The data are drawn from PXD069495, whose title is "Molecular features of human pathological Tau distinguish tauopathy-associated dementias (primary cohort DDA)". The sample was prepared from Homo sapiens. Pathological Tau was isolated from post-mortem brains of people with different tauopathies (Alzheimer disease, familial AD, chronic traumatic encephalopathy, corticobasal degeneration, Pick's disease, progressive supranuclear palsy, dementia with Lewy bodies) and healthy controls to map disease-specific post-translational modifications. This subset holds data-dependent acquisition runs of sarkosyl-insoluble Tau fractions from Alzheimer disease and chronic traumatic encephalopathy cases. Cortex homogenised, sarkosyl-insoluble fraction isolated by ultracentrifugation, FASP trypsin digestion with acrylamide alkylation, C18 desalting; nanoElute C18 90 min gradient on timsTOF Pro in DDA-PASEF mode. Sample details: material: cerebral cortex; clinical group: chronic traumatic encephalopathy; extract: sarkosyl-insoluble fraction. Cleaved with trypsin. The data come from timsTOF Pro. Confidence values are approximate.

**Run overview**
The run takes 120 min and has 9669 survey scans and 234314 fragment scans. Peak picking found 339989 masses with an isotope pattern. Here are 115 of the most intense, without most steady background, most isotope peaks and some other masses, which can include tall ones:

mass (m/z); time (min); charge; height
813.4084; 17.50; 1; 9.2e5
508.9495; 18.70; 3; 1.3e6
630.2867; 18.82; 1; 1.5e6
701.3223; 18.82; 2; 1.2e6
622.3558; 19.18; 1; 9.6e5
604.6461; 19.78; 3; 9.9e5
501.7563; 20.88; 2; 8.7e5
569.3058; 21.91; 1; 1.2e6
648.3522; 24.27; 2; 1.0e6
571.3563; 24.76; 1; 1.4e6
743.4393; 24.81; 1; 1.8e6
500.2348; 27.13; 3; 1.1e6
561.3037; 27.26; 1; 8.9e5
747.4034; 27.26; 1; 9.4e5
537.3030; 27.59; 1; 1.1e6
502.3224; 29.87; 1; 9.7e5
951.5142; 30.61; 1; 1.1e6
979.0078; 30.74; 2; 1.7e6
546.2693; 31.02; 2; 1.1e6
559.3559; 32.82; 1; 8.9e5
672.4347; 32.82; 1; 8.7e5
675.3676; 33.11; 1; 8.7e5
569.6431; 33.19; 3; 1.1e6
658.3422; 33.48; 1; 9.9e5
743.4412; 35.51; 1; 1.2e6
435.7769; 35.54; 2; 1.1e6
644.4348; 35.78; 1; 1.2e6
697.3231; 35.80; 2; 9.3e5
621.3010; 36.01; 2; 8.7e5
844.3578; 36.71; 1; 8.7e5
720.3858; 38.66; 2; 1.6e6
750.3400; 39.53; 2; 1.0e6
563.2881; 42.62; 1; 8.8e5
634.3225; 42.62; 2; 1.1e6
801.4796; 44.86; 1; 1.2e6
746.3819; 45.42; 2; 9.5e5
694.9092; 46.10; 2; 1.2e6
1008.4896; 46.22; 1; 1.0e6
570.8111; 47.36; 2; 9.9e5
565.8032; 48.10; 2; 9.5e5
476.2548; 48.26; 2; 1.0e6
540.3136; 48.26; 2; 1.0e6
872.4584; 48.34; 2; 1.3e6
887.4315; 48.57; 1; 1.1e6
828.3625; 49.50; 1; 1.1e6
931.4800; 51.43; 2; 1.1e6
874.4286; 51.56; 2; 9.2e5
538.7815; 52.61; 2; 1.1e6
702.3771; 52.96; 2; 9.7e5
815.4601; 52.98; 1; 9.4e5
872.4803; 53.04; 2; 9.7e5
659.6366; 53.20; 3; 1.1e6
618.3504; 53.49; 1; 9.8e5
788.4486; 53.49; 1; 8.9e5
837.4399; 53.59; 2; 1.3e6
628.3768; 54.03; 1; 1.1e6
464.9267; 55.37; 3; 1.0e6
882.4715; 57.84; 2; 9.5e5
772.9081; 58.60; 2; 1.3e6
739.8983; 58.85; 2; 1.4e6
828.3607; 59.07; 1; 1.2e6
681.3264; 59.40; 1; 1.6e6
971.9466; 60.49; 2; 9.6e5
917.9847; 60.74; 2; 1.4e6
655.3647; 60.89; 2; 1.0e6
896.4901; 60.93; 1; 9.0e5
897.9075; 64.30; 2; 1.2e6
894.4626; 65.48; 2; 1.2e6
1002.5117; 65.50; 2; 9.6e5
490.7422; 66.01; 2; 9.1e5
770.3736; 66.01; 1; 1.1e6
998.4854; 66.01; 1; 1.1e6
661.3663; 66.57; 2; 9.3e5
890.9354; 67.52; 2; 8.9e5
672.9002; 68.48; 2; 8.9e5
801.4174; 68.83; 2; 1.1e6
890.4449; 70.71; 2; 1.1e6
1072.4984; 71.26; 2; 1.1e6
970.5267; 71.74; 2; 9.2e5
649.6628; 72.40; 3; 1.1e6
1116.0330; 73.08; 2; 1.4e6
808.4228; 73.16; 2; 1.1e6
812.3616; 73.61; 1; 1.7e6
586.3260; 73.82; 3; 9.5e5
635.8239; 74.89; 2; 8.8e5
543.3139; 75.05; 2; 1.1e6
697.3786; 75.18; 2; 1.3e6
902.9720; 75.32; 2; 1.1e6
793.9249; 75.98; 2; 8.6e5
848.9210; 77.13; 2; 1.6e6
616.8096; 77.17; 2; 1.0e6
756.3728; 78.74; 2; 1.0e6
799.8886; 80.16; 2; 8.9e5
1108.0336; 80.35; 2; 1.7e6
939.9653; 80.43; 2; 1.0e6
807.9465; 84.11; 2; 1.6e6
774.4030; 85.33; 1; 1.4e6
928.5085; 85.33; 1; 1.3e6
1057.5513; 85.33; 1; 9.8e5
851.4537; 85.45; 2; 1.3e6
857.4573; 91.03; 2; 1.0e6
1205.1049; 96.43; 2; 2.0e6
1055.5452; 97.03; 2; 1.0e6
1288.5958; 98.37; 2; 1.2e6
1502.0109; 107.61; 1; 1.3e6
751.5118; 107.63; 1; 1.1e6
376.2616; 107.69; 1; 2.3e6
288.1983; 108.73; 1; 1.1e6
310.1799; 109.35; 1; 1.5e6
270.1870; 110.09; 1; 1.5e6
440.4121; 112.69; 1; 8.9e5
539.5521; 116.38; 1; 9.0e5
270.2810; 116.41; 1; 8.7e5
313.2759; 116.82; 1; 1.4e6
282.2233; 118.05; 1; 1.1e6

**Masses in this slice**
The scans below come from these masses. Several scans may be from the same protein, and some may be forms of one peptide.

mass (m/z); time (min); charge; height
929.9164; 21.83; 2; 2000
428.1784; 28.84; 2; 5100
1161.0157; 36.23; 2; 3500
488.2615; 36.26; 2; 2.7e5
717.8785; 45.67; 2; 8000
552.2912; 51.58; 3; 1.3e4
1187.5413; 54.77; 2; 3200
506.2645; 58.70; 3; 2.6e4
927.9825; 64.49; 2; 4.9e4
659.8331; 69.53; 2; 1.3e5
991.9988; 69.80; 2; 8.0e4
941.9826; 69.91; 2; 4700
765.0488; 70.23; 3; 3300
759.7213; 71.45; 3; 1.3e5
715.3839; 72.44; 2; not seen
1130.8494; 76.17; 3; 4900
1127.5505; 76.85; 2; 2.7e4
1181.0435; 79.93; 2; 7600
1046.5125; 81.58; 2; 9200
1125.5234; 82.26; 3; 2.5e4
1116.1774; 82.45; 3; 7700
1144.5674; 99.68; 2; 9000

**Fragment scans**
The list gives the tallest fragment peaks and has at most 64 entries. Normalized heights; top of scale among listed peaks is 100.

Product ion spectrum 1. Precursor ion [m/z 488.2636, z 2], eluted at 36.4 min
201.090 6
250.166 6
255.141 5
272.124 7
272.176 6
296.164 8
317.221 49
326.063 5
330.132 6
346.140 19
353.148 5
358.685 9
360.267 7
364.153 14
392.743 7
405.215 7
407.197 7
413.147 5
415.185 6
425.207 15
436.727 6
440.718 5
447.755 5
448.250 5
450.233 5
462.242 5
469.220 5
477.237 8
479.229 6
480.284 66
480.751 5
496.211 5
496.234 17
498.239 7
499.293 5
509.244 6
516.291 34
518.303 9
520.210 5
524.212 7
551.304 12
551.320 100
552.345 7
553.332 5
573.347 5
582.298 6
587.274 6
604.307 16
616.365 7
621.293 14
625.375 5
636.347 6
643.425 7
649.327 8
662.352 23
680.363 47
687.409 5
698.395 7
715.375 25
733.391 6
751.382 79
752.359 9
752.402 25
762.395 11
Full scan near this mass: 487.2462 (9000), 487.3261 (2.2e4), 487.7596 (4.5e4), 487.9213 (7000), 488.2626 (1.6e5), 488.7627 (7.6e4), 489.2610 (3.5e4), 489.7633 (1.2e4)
Peak assignments: 317.22 is y3 +LGK; 480.28 is y4 +Y; 551.32 is y5 +A; 680.36 is y6 +E; 296.16 is b3 +(-18.01)-EIA; 425.21 is b4 +E; 496.23 is b5 +A; 662.35 is y6-18; 733.39 is y7-18; 407.20 is b4-18; 272.12 is internal AEA; 346.14 is internal EAY-18; 364.15 is internal EAY; 405.22 is internal AYLG; 477.24 is internal EAYL
Sequence: (-18.01)-EIAEAYLGK
Match confidence: low

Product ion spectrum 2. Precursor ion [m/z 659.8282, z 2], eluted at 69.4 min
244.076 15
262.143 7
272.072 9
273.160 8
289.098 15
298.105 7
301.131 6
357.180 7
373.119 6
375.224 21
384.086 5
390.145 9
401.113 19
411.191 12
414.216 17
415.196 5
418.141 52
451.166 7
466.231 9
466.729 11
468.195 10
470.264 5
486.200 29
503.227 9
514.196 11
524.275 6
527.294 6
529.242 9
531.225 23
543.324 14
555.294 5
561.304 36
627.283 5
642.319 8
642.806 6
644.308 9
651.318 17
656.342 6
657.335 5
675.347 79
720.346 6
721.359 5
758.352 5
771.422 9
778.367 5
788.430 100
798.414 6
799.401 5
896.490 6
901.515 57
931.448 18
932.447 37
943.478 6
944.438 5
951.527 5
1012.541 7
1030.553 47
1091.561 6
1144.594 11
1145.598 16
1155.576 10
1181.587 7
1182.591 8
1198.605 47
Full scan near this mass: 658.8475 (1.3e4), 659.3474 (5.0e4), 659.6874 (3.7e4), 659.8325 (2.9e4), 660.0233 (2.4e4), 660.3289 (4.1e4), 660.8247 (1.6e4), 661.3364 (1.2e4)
Peak assignments: 262.14 is y2 +DK; 375.22 is y3 +L; 561.30 is y4 +W; 675.35 is y5 +N; 788.43 is y6 +I; 901.52 is y7 +I; 1030.55 is y8 +E; 1144.59 is y9 +N; 289.10 is b2 +C(+71.04)N; 418.14 is b3 +E; 531.23 is b4 +I; 644.31 is b5 +I; 758.35 is b6 +N; 944.44 is b7 +W; 657.34 is y5-18; 1012.54 is y8-18; 272.07 is b2-17; 401.11 is b3-17; 514.20 is b4-17; 627.28 is b5-17; 390.15 is a3; 503.23 is a4; 651.32 is prec-17^2; 301.13 is internal NW; 357.18 is internal NEI; 414.22 is internal INW; 415.20 is internal WLD; 470.26 is internal NEII; 529.24 is internal NWLD
Sequence: C(+71.04)NEIINWLDK
Match confidence: high

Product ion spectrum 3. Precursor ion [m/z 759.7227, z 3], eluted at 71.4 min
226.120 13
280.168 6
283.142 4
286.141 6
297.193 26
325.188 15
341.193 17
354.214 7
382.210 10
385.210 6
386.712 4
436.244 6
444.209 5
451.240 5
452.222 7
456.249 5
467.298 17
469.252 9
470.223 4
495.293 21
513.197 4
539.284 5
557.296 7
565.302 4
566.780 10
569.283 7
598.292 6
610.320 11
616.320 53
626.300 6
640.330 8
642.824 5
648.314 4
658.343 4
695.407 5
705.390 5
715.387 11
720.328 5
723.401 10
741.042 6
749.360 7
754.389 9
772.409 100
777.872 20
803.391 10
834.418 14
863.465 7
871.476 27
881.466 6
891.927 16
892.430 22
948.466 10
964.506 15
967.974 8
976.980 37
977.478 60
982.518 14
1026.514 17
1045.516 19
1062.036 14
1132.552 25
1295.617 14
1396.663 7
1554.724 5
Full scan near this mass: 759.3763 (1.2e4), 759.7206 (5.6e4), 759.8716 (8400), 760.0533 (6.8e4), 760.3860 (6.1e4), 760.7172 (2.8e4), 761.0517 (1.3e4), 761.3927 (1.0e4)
Peak assignments: 341.19 is y3 +HGK; 469.25 is y4 +Q; 616.32 is y5 +F; 715.39 is y6 +V; 772.41 is y7 +G; 386.71 is y7^2; 871.48 is y8 +V; 436.24 is y8^2; 1045.52 is y9 +C(+71.04); 1132.55 is y10 +S; 566.78 is y10^2; 1295.62 is y11 +Y; 648.31 is y11^2; 1396.66 is y12 +T; 749.36 is y13^2 +T; 1554.72 is y14 +G; 777.87 is y14^2; 834.42 is y15^2 +L; 891.93 is y16^2 +D; 948.47 is y17^2 +I; 976.98 is y18^2 +G; 1026.51 is y19^2 +V; 1062.04 is y20^2 +A; 226.12 is b3 +GPA; 325.19 is b4 +V; 382.21 is b5 +G; 495.29 is b6 +I; 610.32 is b7 +D; 723.40 is b8 +L; 881.47 is b10 +GT; 982.52 is b11 +T; 451.24 is y4-18; 452.22 is y4-17; 967.97 is y18-18^2; 705.39 is b8-18; 863.47 is b10-18; 964.51 is b11-18; 297.19 is a4; 354.21 is a5; 467.30 is a6; 695.41 is a8; 286.14 is internal GID; 385.21 is internal VGID; 892.43 is y16^2 13C; 977.48 is y18^2 13C
Sequence: GPAVGIDLGTTYSC(+71.04)VGVFQHGK
Match confidence: high

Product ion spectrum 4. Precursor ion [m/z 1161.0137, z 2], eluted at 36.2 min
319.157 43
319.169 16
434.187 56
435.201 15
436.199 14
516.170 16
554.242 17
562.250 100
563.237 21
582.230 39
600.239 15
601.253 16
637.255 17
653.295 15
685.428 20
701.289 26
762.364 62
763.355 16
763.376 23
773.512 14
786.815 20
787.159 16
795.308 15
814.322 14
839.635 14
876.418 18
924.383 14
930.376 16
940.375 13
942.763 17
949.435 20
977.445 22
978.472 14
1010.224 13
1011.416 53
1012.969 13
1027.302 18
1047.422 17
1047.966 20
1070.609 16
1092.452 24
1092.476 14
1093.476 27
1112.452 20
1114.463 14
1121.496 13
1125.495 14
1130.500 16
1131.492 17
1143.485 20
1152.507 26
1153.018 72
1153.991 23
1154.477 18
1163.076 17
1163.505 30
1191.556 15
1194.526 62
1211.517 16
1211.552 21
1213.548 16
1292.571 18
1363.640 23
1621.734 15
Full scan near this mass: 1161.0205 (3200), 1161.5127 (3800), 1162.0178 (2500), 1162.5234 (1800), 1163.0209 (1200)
Peak assignments: 319.16 is y3 +GDK; 434.19 is y4 +N(+0.98); 562.25 is y5 +Q; 762.36 is y7 +SL; 876.42 is y8 +N; 977.45 is y9 +T; 1092.48 is y10 +D; 1191.56 is y11 +V; 1292.57 is y12 +T; 1363.64 is y13 +A; 1047.97 is y19^2; 600.24 is b5; 701.29 is b6 +T; 1130.50 is b10; 582.23 is b5-18; 940.38 is b8-18; 1011.42 is b9-18; 1112.45 is b10-18; 1211.55 is b11-18; 1152.51 is prec-17^2; 1153.02 is prec-17^2 13C
Sequence: EPAQC(+71.04)TEQATVDTNSLQN(+0.98)GDK
Match confidence: medium

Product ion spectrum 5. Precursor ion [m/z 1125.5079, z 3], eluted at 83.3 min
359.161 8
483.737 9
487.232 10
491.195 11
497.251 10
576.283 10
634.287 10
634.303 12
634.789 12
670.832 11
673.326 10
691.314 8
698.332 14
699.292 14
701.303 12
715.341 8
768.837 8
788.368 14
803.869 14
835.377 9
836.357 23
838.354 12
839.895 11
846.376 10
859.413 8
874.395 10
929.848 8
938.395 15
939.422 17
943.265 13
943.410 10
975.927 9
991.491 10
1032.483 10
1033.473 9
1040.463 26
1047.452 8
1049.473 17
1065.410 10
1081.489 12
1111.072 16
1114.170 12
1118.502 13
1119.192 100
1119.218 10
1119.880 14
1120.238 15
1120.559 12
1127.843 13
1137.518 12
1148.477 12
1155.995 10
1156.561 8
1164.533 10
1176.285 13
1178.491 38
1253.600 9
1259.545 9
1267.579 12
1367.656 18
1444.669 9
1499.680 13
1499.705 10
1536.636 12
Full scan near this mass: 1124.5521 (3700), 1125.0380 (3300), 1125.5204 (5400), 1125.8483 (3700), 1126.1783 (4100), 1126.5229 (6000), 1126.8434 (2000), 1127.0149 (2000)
Peak assignments: 491.20 is y4; 1033.47 is y10; 1499.68 is y16; 836.36 is b8; 1047.45 is b11 +PGG; 1178.49 is b12 +M
Sequence: (+27.99)-LYQSAGGMPGGMPGGFPGGGAPPSGGASSGPTIEEVD
Match confidence: very low

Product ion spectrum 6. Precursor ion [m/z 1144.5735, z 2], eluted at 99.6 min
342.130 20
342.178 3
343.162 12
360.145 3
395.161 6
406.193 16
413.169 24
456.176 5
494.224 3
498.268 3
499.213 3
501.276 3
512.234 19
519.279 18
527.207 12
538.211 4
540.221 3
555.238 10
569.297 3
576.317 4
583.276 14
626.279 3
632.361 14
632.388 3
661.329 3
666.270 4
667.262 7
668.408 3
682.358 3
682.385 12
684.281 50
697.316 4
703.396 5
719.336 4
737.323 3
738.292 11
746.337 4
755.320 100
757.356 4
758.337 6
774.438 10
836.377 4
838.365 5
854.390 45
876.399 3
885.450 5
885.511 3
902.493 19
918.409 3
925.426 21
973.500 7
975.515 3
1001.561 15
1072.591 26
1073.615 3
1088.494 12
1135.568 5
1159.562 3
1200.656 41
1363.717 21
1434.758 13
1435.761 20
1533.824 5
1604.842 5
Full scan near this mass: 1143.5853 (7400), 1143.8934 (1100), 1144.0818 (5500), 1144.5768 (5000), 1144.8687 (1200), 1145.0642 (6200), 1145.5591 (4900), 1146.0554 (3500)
Peak assignments: 406.19 is y4; 519.28 is y5 +L; 632.36 is y6 +I; 703.40 is y7 +A; 774.44 is y8 +A; 902.49 is y9 +Q; 1001.56 is y10 +V; 1072.59 is y11 +A; 1200.66 is y13 +GA; 1363.72 is y14 +Y; 682.36 is y14^2; 1434.76 is y15 +A; 1533.82 is y16 +V; 1604.84 is y17 +A; 973.50 is y20^2 +PDE; 343.16 is b3 +(+27.99)-SIN; 555.24 is b5 +PD; 684.28 is b6 +E; 755.32 is b7 +A; 854.39 is b8 +V; 925.43 is b9 +A; 1088.49 is b10 +Y; 538.21 is b5-17; 666.27 is b6-18; 667.26 is b6-17; 738.29 is b7-17; 836.38 is b8-18; 1135.57 is prec-18^2; 342.13 is internal PDE; 413.17 is internal PDEA; 512.23 is internal PDEAV; 583.28 is internal PDEAVA; 1435.76 is y15 13C
Sequence: (+27.99)-SINPDEAVAYGAAVQAAILSGDK
Match confidence: fairly high

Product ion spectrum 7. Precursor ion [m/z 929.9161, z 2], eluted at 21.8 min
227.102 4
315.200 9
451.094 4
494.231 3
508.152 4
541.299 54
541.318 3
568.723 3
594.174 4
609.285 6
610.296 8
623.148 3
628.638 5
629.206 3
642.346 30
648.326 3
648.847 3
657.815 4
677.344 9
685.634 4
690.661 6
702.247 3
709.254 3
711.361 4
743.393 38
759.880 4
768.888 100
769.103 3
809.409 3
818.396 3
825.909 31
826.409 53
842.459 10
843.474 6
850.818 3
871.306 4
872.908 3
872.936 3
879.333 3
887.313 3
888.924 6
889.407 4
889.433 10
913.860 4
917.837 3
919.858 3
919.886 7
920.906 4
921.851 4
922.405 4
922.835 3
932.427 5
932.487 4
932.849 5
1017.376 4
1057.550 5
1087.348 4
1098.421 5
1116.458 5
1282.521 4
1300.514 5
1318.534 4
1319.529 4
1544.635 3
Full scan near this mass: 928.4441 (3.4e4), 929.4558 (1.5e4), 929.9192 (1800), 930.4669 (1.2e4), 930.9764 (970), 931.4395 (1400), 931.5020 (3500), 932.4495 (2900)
Peak assignments: 315.20 is y3 +PAK; 541.30 is y5 +PE; 642.35 is y6 +T; 743.39 is y7 +T; 842.46 is y8 +V; 1057.55 is y10 +QS; 648.33 is y12^2 +HT; 768.89 is y15^2 +PSG; 825.91 is y16^2 +N; 1017.38 is b10; 1116.46 is b11 +V; 1318.53 is b13 +TT; 1544.64 is b15 +PE; 711.36 is y14-18^2; 759.88 is y15-18^2; 1098.42 is b11-18; 1300.51 is b13-18; 920.91 is prec-18^2; 227.10 is internal PE; 826.41 is y16^2 13C; 1319.53 is b13 13C
Sequence: GC(+47.98)NPSGHTQSVTTPEPAK
Match confidence: fairly high

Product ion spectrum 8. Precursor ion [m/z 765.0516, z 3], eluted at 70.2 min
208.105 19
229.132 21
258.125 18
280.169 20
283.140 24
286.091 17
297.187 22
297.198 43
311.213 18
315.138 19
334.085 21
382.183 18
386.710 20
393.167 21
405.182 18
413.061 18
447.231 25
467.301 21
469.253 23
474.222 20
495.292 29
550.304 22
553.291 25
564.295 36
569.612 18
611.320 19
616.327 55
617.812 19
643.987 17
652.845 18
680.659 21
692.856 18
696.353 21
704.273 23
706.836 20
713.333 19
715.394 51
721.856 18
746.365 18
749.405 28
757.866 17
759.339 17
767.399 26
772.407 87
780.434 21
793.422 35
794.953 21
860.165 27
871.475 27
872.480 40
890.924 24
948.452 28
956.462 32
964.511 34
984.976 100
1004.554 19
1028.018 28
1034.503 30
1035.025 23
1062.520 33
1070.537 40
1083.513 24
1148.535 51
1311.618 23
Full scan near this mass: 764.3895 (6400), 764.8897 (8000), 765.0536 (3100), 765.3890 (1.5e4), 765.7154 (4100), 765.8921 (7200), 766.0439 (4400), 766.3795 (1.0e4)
Peak assignments: -
Sequence: none found

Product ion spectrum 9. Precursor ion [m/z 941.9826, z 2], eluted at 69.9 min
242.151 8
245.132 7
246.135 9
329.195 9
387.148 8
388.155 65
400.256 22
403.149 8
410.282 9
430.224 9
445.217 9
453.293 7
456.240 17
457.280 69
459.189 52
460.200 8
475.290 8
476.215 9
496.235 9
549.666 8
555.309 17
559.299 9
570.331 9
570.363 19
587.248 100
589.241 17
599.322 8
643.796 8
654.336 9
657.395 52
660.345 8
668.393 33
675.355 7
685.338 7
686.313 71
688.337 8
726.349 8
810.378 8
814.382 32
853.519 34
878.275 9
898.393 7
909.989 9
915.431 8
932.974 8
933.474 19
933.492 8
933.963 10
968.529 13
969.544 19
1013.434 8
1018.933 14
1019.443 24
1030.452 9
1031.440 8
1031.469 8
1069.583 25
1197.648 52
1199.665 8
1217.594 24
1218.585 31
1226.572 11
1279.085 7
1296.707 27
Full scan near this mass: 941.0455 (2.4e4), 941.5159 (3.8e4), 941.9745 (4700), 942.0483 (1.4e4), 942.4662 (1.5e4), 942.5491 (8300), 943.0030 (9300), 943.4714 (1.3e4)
Peak assignments: 400.26 is y4; 457.28 is y5 +G; 570.36 is y6 +I; 657.40 is y7 +S; 853.52 is y9 +PV; 968.53 is y10 +D; 1069.58 is y11 +T; 1197.65 is y12 +Q; 599.32 is y12^2; 1296.71 is y13 +V; 388.16 is b3 +(+27.99)-MLD; 459.19 is b4 +A; 587.25 is b5 +Q; 686.31 is b6 +V; 814.38 is b7 +Q; 915.43 is b8 +T; 1030.45 is b9 +D; 1226.57 is b11 +PV; 898.39 is b8-17; 1013.43 is b9-17; 245.13 is a2; 932.97 is prec-18^2; 933.47 is prec-17^2
Sequence: (+27.99)-MLDAQVQTDPVSIGPVGK
Match confidence: fairly high

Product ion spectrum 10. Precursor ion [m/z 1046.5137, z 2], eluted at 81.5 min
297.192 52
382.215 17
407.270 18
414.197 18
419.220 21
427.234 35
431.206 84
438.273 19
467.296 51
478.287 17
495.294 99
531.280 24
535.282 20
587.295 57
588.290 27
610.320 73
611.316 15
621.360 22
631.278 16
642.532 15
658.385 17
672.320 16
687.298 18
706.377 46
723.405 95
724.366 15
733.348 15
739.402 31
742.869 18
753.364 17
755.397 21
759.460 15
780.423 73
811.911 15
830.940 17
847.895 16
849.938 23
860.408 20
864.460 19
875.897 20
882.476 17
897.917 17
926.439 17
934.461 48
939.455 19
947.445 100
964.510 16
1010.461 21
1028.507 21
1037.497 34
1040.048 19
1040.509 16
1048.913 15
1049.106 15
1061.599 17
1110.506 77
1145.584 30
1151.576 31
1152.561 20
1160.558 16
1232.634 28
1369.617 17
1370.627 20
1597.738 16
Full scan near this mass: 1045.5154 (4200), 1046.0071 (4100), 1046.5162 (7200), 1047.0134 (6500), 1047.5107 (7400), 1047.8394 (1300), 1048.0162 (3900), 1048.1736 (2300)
Compared with scan 3, the neutral mass is about 185.13 Da lighter. Recurring here: scan 3's b6, b7 and b8. Moved by the same mass: that scan's y11 to 1110.51 (y9 here), y14 to 1369.62 (y12 here).
Peak assignments: 431.21 is y3 +FQH; 587.30 is y5 +GV; 860.41 is y7 +C(+71.04)V; 947.45 is y8 +S; 1110.51 is y9 +Y; 1369.62 is y12 +GTT; 1597.74 is y14 +DL; 495.29 is b6; 610.32 is b7 +D; 723.41 is b8 +L; 780.42 is b9 +G; 1145.58 is b12 +TTY; 1232.63 is b13 +S; 733.35 is y13-17^2; 964.51 is b11-18; 467.30 is a6; 1037.50 is prec-18^2; 438.27 is internal PAVGI; 1370.63 is y12 13C
Sequence: GPAVGIDLGTTYSC(+71.04)VGVFQH
Match confidence: high

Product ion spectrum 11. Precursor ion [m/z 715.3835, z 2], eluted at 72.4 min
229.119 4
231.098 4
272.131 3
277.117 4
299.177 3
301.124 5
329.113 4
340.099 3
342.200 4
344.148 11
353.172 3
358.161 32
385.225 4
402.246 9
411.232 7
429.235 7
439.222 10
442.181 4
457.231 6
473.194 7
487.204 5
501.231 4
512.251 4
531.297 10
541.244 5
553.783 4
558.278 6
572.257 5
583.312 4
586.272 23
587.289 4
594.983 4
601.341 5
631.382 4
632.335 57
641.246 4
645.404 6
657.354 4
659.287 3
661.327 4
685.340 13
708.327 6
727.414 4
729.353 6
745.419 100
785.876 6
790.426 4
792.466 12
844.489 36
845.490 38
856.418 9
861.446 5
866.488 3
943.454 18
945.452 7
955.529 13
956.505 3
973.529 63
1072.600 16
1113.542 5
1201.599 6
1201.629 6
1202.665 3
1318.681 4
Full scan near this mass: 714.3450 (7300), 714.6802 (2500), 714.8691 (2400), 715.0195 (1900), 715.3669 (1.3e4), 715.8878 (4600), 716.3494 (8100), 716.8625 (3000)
Peak assignments: 402.25 is y3 +NLR; 632.34 is y5 +TE; 745.42 is y6 +L; 844.49 is y7 +V; 973.53 is y8 +E; 1072.60 is y9 +V; 1201.63 is y10 +E; 229.12 is b2 +LD; 358.16 is b3 +E; 457.23 is b4 +V; 586.27 is b5 +E; 685.34 is b6 +V; 727.41 is y6-18; 955.53 is y8-18; 956.51 is y8-17; 439.22 is b4-18; 429.24 is a4; 558.28 is a5; 231.10 is internal TE; 342.20 is internal EVL; 344.15 is internal DEV; 845.49 is y7 13C
Sequence: LDEVEVLTENLR
Match confidence: high

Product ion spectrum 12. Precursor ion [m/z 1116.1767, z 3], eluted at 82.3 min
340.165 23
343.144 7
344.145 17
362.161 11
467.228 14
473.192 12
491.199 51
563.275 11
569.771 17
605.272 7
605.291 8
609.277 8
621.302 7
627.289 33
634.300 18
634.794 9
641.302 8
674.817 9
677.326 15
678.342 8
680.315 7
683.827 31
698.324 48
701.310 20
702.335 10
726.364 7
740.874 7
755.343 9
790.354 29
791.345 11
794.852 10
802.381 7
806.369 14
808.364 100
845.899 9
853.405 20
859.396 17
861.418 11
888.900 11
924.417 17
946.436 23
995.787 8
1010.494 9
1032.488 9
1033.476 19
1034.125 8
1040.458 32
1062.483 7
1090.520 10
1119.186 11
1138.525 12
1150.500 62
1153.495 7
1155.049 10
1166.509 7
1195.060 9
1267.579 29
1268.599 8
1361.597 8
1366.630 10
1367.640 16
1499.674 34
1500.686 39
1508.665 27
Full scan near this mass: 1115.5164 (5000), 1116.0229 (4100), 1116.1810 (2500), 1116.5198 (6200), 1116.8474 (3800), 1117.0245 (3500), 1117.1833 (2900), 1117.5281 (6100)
Peak assignments: 362.16 is y3 +EVD; 491.20 is y4 +E; 802.38 is y7 +PTI; 859.40 is y8 +G; 946.44 is y9 +S; 1033.48 is y10 +S; 1499.67 is y16; 563.28 is b5; 677.33 is b7 +GG; 808.36 is b8 +M; 1150.50 is b12; 1361.60 is b15 +PGG; 1508.67 is b16 +F; 344.15 is y3-18; 473.19 is y4-18; 790.35 is b8-18; 791.35 is b8-17; 343.14 is internal GGMP; 467.23 is internal PPSGGA; 1500.69 is y16 13C
Sequence: LYQSAGGMPGGMPGGFPGGGAPPSGGASSGPTIEEVD
Match confidence: fairly high

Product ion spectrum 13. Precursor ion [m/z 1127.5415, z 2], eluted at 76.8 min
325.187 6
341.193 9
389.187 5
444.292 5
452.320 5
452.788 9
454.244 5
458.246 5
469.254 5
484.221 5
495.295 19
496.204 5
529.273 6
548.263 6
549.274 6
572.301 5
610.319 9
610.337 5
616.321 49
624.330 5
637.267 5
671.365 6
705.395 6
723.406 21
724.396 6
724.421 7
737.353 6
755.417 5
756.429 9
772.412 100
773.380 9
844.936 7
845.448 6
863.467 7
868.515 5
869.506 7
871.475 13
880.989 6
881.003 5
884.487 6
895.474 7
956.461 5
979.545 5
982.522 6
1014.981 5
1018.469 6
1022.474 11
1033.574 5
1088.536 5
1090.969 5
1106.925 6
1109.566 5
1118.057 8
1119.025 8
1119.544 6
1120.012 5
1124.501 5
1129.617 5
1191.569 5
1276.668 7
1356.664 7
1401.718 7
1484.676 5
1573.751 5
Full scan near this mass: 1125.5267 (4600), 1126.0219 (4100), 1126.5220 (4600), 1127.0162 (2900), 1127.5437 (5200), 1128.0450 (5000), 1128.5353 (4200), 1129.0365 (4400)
Against scan 3, the neutral mass is about 23.08 Da lighter. Shared peaks include that scan's b7, b8, b11, y3, y4, y5, y7 and y8. Moved by the same mass, divided by the ion's charge: scan 3's y19^2 to 1014.98.
Peak assignments: 341.19 is y3 +HGK; 469.25 is y4 +Q; 616.32 is y5 +F; 772.41 is y7 +GV; 871.48 is y8 +V; 1022.47 is y9 +C(+47.98); 1014.98 is y19^2; 325.19 is b4; 495.30 is b6 +GI; 610.32 is b7 +D; 723.41 is b8 +L; 982.52 is b11 +GTT; 956.46 is y18-18^2; 705.40 is b8-18; 863.47 is b10-18; 1119.03 is prec-17^2
Sequence: GPAVGIDLGTTYSC(+47.98)VGVFQHGK
Match confidence: fairly high

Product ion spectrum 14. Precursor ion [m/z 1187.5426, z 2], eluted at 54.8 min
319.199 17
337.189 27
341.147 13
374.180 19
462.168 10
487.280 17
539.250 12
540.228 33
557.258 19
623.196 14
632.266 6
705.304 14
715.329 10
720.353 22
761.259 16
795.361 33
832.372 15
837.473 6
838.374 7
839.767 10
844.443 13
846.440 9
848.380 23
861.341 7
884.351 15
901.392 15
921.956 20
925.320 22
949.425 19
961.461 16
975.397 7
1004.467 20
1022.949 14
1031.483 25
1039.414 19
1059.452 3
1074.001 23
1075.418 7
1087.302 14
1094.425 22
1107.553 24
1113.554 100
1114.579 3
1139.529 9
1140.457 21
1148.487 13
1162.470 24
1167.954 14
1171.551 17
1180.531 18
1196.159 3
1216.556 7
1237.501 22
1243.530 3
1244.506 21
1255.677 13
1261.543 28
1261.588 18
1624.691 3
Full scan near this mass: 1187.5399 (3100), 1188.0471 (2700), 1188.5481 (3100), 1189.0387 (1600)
Peak assignments: 319.20 is y3 +TAK; 844.44 is y8; 1113.55 is y11 +PGD; 557.26 is b5; 715.33 is b7 +GT; 901.39 is b9 +AD; 1162.47 is b11 +C(+71.04)S; 1261.54 is b12 +V; 539.25 is b5-18; 540.23 is b5-17; 1243.53 is b12-18; 1244.51 is b12-17; 462.17 is internal TADC(+71.04)
Sequence: EGQELGTADC(+71.04)SVPGDPEGLETAK
Match confidence: fairly high

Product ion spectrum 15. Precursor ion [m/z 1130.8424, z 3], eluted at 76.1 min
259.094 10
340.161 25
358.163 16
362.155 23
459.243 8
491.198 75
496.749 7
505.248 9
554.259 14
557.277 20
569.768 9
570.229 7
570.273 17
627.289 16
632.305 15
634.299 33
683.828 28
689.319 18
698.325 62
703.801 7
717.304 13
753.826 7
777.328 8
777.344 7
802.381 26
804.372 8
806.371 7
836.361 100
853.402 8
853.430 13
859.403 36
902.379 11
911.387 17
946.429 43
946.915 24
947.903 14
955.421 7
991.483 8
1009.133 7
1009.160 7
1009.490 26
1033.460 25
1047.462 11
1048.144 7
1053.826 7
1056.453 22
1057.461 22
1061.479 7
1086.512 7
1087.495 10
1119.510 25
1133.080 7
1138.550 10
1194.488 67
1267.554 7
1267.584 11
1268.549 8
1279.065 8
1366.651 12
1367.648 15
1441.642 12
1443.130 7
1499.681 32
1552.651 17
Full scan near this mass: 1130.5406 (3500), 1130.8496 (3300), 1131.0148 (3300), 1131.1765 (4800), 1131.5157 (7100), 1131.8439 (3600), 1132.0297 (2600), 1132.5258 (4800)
Peak assignments: -
Sequence: unknown

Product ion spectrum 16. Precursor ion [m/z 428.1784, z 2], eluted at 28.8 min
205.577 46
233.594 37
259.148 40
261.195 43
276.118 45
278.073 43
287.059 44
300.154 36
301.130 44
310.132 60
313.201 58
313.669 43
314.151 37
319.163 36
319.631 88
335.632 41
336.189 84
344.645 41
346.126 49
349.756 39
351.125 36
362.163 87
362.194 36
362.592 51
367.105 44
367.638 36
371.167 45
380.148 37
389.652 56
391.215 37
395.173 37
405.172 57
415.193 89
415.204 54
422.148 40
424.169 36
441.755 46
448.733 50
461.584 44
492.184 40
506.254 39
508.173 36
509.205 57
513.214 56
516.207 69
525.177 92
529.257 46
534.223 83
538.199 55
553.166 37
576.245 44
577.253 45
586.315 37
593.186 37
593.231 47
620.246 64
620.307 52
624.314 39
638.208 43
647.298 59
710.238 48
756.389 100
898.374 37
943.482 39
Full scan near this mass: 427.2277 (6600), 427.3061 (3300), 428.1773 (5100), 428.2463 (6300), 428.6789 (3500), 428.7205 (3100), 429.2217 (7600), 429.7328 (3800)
Peak assignments: 576.25 is y5-18
Sequence: C(+71.04)STC(+71.04)SGR
Match confidence: very low

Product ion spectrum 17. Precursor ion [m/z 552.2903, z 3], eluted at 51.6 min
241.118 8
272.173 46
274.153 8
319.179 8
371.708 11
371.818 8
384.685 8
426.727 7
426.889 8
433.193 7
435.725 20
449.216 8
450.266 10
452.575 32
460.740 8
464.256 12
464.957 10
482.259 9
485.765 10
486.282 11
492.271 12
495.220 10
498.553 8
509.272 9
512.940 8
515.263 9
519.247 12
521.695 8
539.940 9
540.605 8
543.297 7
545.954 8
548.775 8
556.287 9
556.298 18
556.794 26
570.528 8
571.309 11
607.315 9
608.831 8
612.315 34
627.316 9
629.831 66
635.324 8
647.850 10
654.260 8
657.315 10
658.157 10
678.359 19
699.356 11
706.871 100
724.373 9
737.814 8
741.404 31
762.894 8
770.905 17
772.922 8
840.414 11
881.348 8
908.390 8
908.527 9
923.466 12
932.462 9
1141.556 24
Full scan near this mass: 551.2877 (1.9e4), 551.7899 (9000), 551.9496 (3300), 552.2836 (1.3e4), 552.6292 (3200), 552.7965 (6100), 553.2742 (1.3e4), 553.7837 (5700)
Peak assignments: 272.17 is y2 +PR; 741.40 is y6; 435.73 is y7^2 +E; 492.27 is y8^2 +L; 556.30 is y9^2 +Q; 629.83 is y10^2 +F; 678.36 is y11^2 +P; 452.58 is y11^3; 706.87 is y12^2 +G; 627.32 is y5-17; 724.37 is y6-17; 426.73 is y7-18^2
Sequence: EIGPFQLEPSREPR
Match confidence: high

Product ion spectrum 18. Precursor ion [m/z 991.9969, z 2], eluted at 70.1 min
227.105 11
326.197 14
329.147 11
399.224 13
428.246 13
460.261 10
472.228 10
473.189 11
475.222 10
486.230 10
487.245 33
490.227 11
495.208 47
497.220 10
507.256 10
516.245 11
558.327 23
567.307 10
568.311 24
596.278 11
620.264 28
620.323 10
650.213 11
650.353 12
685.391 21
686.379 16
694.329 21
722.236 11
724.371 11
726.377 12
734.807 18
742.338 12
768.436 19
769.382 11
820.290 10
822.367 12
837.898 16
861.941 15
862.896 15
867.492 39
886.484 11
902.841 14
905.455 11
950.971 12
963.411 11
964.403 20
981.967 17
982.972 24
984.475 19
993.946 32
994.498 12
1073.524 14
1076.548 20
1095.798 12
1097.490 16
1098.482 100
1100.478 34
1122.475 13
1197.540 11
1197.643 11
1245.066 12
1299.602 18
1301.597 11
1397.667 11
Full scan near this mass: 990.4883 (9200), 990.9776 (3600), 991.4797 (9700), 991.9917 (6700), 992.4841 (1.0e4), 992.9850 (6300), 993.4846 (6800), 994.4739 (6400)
Peak assignments: 620.26 is y5; 1098.48 is y9; 1197.54 is y10 +V; 1397.67 is y12 +VT; 487.25 is b5; 685.39 is b7 +VV; 568.31 is b6-18; 768.44 is b8-18; 867.49 is b9-18; 982.97 is prec-18^2
Sequence: TVTNAVVTVPAYFN(+0.98)DSQR
Match confidence: low
Alternatives: TVTNAVVTVPAYFNDSQ(+0.98)R [very low]

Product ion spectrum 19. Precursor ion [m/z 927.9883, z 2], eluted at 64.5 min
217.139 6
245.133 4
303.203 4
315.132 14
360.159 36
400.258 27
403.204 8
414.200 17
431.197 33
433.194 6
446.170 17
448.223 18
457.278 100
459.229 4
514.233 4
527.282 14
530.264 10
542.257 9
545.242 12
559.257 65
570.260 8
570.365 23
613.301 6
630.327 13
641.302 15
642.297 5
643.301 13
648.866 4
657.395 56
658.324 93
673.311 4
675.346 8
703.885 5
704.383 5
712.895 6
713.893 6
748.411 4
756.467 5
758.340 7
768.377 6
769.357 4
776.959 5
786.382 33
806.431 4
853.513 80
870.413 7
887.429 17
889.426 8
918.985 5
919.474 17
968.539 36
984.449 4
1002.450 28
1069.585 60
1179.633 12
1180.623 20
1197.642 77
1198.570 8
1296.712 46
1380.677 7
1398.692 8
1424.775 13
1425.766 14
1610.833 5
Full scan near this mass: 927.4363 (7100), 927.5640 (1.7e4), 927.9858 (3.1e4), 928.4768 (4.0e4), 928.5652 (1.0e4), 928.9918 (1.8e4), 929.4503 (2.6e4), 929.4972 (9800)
Compared with scan 9, this peptide measures about 27.99 Da lighter. Shared peaks include scan 9's y5, y6, y7, y9, y10, y11, y12 and y13. Moved by the same mass: that scan's b3 to 360.16, b4 to 431.20, b5 to 559.26, b6 to 658.32, b7 to 786.38.
Peak assignments: 303.20 is y3 +VGK; 400.26 is y4 +P; 457.28 is y5 +G; 570.37 is y6 +I; 657.40 is y7 +S; 756.47 is y8 +V; 853.51 is y9 +P; 968.54 is y10 +D; 1069.59 is y11 +T; 1197.64 is y12 +Q; 1296.71 is y13 +V; 648.87 is y13^2; 1424.78 is y14 +Q; 712.90 is y14^2; 748.41 is y15^2 +A; 1610.83 is y16 +D; 245.13 is b2 +ML; 360.16 is b3 +D; 431.20 is b4 +A; 559.26 is b5 +Q; 658.32 is b6 +V; 786.38 is b7 +Q; 887.43 is b8 +T; 1002.45 is b9 +D; 1198.57 is b11 +PV; 1398.69 is b13 +SI; 1179.63 is y12-18; 1180.62 is y12-17; 703.89 is y14-18^2; 704.38 is y14-17^2; 641.30 is b6-17; 768.38 is b7-18; 769.36 is b7-17; 870.41 is b8-17; 984.45 is b9-18; 1380.68 is b13-18; 217.14 is a2; 403.20 is a4; 630.33 is a6; 918.99 is prec-18^2; 919.47 is prec-17^2; 315.13 is internal DAQ; 414.20 is internal DAQV; 1425.77 is y14 13C
Sequence: MLDAQVQTDPVSIGPVGK
Match confidence: high

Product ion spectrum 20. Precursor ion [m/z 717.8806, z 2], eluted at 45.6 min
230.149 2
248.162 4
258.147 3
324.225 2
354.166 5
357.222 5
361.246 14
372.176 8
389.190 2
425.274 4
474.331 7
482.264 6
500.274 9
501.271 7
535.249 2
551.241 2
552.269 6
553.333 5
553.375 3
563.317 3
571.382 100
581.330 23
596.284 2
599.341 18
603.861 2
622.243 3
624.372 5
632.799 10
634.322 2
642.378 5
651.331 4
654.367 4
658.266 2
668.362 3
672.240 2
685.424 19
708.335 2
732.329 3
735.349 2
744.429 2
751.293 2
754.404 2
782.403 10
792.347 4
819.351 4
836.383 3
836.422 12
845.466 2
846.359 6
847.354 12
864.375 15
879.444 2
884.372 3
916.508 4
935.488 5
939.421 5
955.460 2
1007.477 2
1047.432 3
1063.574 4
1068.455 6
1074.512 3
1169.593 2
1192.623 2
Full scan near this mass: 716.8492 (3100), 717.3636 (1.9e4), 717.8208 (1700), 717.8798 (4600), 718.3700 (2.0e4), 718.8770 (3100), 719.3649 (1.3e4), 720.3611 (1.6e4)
Peak assignments: 248.16 is y2 +TK; 361.25 is y3 +I; 474.33 is y4 +I; 571.38 is y5 +P; 685.42 is y6 +N; 836.42 is y7 +C(+47.98); 935.49 is y8 +V; 1063.57 is y9 +K; 1192.62 is y10 +E; 372.18 is b3 +ELE; 500.27 is b4 +K; 599.34 is b5 +V; 864.38 is b7 +C(+47.98)N; 1074.51 is b9 +PI; 230.15 is y2-18; 553.38 is y5-18; 354.17 is b3-18; 482.26 is b4-18; 581.33 is b5-18; 732.33 is b6-18; 846.36 is b7-18; 847.35 is b7-17; 1169.59 is b10-18; 836.38 is a7; 258.15 is internal EK; 425.27 is internal PIIT
Sequence: ELEKVC(+47.98)NPIITK
Match confidence: fairly high

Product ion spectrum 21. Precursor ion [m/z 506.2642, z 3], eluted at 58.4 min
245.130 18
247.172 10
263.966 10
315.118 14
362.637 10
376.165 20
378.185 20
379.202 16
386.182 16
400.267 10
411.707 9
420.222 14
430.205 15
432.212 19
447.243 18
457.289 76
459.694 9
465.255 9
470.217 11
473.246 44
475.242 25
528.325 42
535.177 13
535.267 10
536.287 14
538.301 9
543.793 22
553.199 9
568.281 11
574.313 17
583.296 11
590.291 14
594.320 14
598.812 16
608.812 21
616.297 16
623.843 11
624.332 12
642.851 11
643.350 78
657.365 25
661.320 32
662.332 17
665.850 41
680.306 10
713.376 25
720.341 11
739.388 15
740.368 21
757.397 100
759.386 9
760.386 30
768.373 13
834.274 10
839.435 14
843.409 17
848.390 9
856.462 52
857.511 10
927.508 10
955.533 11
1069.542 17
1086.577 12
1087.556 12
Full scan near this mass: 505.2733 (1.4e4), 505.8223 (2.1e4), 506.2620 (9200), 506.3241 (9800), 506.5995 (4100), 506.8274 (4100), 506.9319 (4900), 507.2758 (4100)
Peak assignments: 400.27 is y3 +RPK; 457.29 is y4 +G; 528.33 is y5 +A; 643.35 is y6 +D; 757.40 is y7 +N; 379.20 is y7^2; 856.46 is y8 +V; 955.53 is y9 +V; 1086.58 is y10 +M; 543.79 is y10^2; 665.85 is y12^2 +PF; 661.32 is b5; 760.39 is b6 +V; 739.39 is y7-18; 740.37 is y7-17; 839.44 is y8-17; 420.22 is y8-17^2; 1069.54 is y10-17; 608.81 is y11-17^2; 245.13 is internal PF; 378.19 is internal FMV
Sequence: WPFMVVNDAGRPK
Match confidence: high

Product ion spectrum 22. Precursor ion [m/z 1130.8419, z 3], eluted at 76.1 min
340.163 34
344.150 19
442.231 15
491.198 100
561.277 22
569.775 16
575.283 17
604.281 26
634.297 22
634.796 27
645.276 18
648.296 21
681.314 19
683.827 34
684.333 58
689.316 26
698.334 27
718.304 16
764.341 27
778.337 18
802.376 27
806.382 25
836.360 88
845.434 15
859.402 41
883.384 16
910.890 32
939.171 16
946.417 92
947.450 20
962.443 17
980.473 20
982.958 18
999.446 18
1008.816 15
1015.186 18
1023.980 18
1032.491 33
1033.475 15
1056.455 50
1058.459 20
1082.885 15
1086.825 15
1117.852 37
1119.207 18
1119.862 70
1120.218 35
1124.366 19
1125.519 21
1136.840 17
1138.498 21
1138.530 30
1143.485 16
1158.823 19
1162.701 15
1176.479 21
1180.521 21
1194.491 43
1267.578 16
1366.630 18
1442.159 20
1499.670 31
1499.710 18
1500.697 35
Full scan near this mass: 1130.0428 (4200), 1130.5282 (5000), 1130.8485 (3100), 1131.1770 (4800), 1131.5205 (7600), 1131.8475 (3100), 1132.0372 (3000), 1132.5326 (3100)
Peak assignments: 491.20 is y4; 604.28 is y5 +I; 802.38 is y7 +PT; 859.40 is y8 +G; 1033.48 is y10 +SS; 1499.67 is y16; 648.30 is b6; 836.36 is b8 +GM; 1194.49 is b12; 1176.48 is b12-18; 340.16 is internal PGGGA
Sequence: (+27.99)-LYQSAGGMPGGM(+15.99)PGGFPGGGAPPSGGASSGPTIEEVD
Match confidence: very low
Alternatives: LYQS(+27.99)AGGMP(+15.99)GGMPGGFPGGGAPPSGGASSGPTIEEVD [very low]; LYQS(+27.99)AGGMPGGM(+15.99)PGGFPGGGAPPSGGASSGPTIEEVD [very low]

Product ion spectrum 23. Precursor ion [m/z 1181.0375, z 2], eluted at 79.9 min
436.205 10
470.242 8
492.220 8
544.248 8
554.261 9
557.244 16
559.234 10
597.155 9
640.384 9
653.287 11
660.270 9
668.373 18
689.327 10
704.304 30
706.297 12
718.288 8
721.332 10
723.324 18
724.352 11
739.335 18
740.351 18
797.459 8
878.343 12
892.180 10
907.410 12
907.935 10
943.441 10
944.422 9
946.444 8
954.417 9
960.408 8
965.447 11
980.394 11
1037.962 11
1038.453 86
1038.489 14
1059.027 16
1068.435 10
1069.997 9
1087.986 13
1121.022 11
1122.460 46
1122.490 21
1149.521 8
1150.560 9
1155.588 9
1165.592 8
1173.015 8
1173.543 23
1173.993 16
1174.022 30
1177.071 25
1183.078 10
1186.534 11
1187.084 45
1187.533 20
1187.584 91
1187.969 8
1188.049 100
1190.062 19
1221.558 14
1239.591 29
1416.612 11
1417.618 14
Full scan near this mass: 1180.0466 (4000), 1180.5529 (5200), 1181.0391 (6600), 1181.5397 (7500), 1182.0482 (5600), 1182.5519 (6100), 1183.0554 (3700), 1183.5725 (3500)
Peak assignments: 492.22 is y4; 704.30 is y6 +PD; 878.34 is y7 +C(+71.04); 1122.46 is y9 +PF; 1221.56 is y10 +V; 1038.45 is y17^2; 1087.99 is y18^2 +V; 668.37 is b6; 1239.59 is b11; 660.27 is y11-17^2
Sequence: SVVPWVNDQDVPFC(+71.04)PDC(+71.04)GNK
Match confidence: fairly high

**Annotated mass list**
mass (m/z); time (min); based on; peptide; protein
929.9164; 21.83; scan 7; GC(+47.98)NPSGHTQSVTTPEPAK; BCAS1
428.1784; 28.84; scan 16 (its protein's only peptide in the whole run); C(+71.04)STC(+71.04)SGR (only a guess); SSUH2, if the peptide is right (rests on one peptide)
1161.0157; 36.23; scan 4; EPAQC(+71.04)TEQATVDTNSLQN(+0.98)GDK (uncertain); BCAS1, if the peptide is right
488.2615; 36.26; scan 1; (-18.01)-EIAEAYLGK (uncertain); HSPA8, if the peptide is right
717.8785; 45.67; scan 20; ELEKVC(+47.98)NPIITK; HSPA8
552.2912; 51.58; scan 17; EIGPFQLEPSREPR; RBSN
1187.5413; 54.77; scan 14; EGQELGTADC(+71.04)SVPGDPEGLETAK; BCAS1
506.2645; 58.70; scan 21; WPFMVVNDAGRPK; HSPA8
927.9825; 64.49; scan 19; MLDAQVQTDPVSIGPVGK; BCAS1
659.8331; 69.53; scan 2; C(+71.04)NEIINWLDK; HSPA8
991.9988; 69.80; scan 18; TVTNAVVTVPAYFN(+0.98)DSQR (uncertain); HSPA8, if the peptide is right
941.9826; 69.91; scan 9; (+27.99)-MLDAQVQTDPVSIGPVGK; BCAS1
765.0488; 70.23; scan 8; not assigned; -
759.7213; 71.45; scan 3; GPAVGIDLGTTYSC(+71.04)VGVFQHGK; HSPA8
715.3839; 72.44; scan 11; LDEVEVLTENLR; RBSN
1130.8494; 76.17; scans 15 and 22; (+27.99)-LYQSAGGMPGGM(+15.99)PGGFPGGGAPPSGGASSGPTIEEVD (only a guess); HSPA8, if the peptide is right
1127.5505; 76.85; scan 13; GPAVGIDLGTTYSC(+47.98)VGVFQHGK; HSPA8
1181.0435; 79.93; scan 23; SVVPWVNDQDVPFC(+71.04)PDC(+71.04)GNK; RBSN
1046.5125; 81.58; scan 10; GPAVGIDLGTTYSC(+71.04)VGVFQH; HSPA8
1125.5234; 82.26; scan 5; (+27.99)-LYQSAGGMPGGMPGGFPGGGAPPSGGASSGPTIEEVD (only a guess); HSPA8, if the peptide is right
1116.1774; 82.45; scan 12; LYQSAGGMPGGMPGGFPGGGAPPSGGASSGPTIEEVD; HSPA8
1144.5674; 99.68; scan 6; (+27.99)-SINPDEAVAYGAAVQAAILSGDK; HSPA8

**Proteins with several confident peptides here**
- Scans 2, 3, 6, 10, 12, 13, 20 and 21: 7 peptides of Heat shock cognate 71 kDa protein (HSPA8, P11142). These scans cover residues 4-25, 90-102, 362-384, 574-583 and 598-646 of its 646 residues. Scans 1, 5, 18 and 22 may belong here too.
- Scans 7, 9, 14 and 19: 3 peptides of Breast carcinoma-amplified sequence 1 (BCAS1, O75363). These scans cover residues 250-272, 342-359 and 565-582 of its 584 residues. Scan 4 may belong here too.
- Scans 11, 17 and 23: 3 peptides of Rabenosyn-5 (RBSN, Q9H1K0). These scans cover residues 150-169, 553-566 and 759-770 of its 784 residues.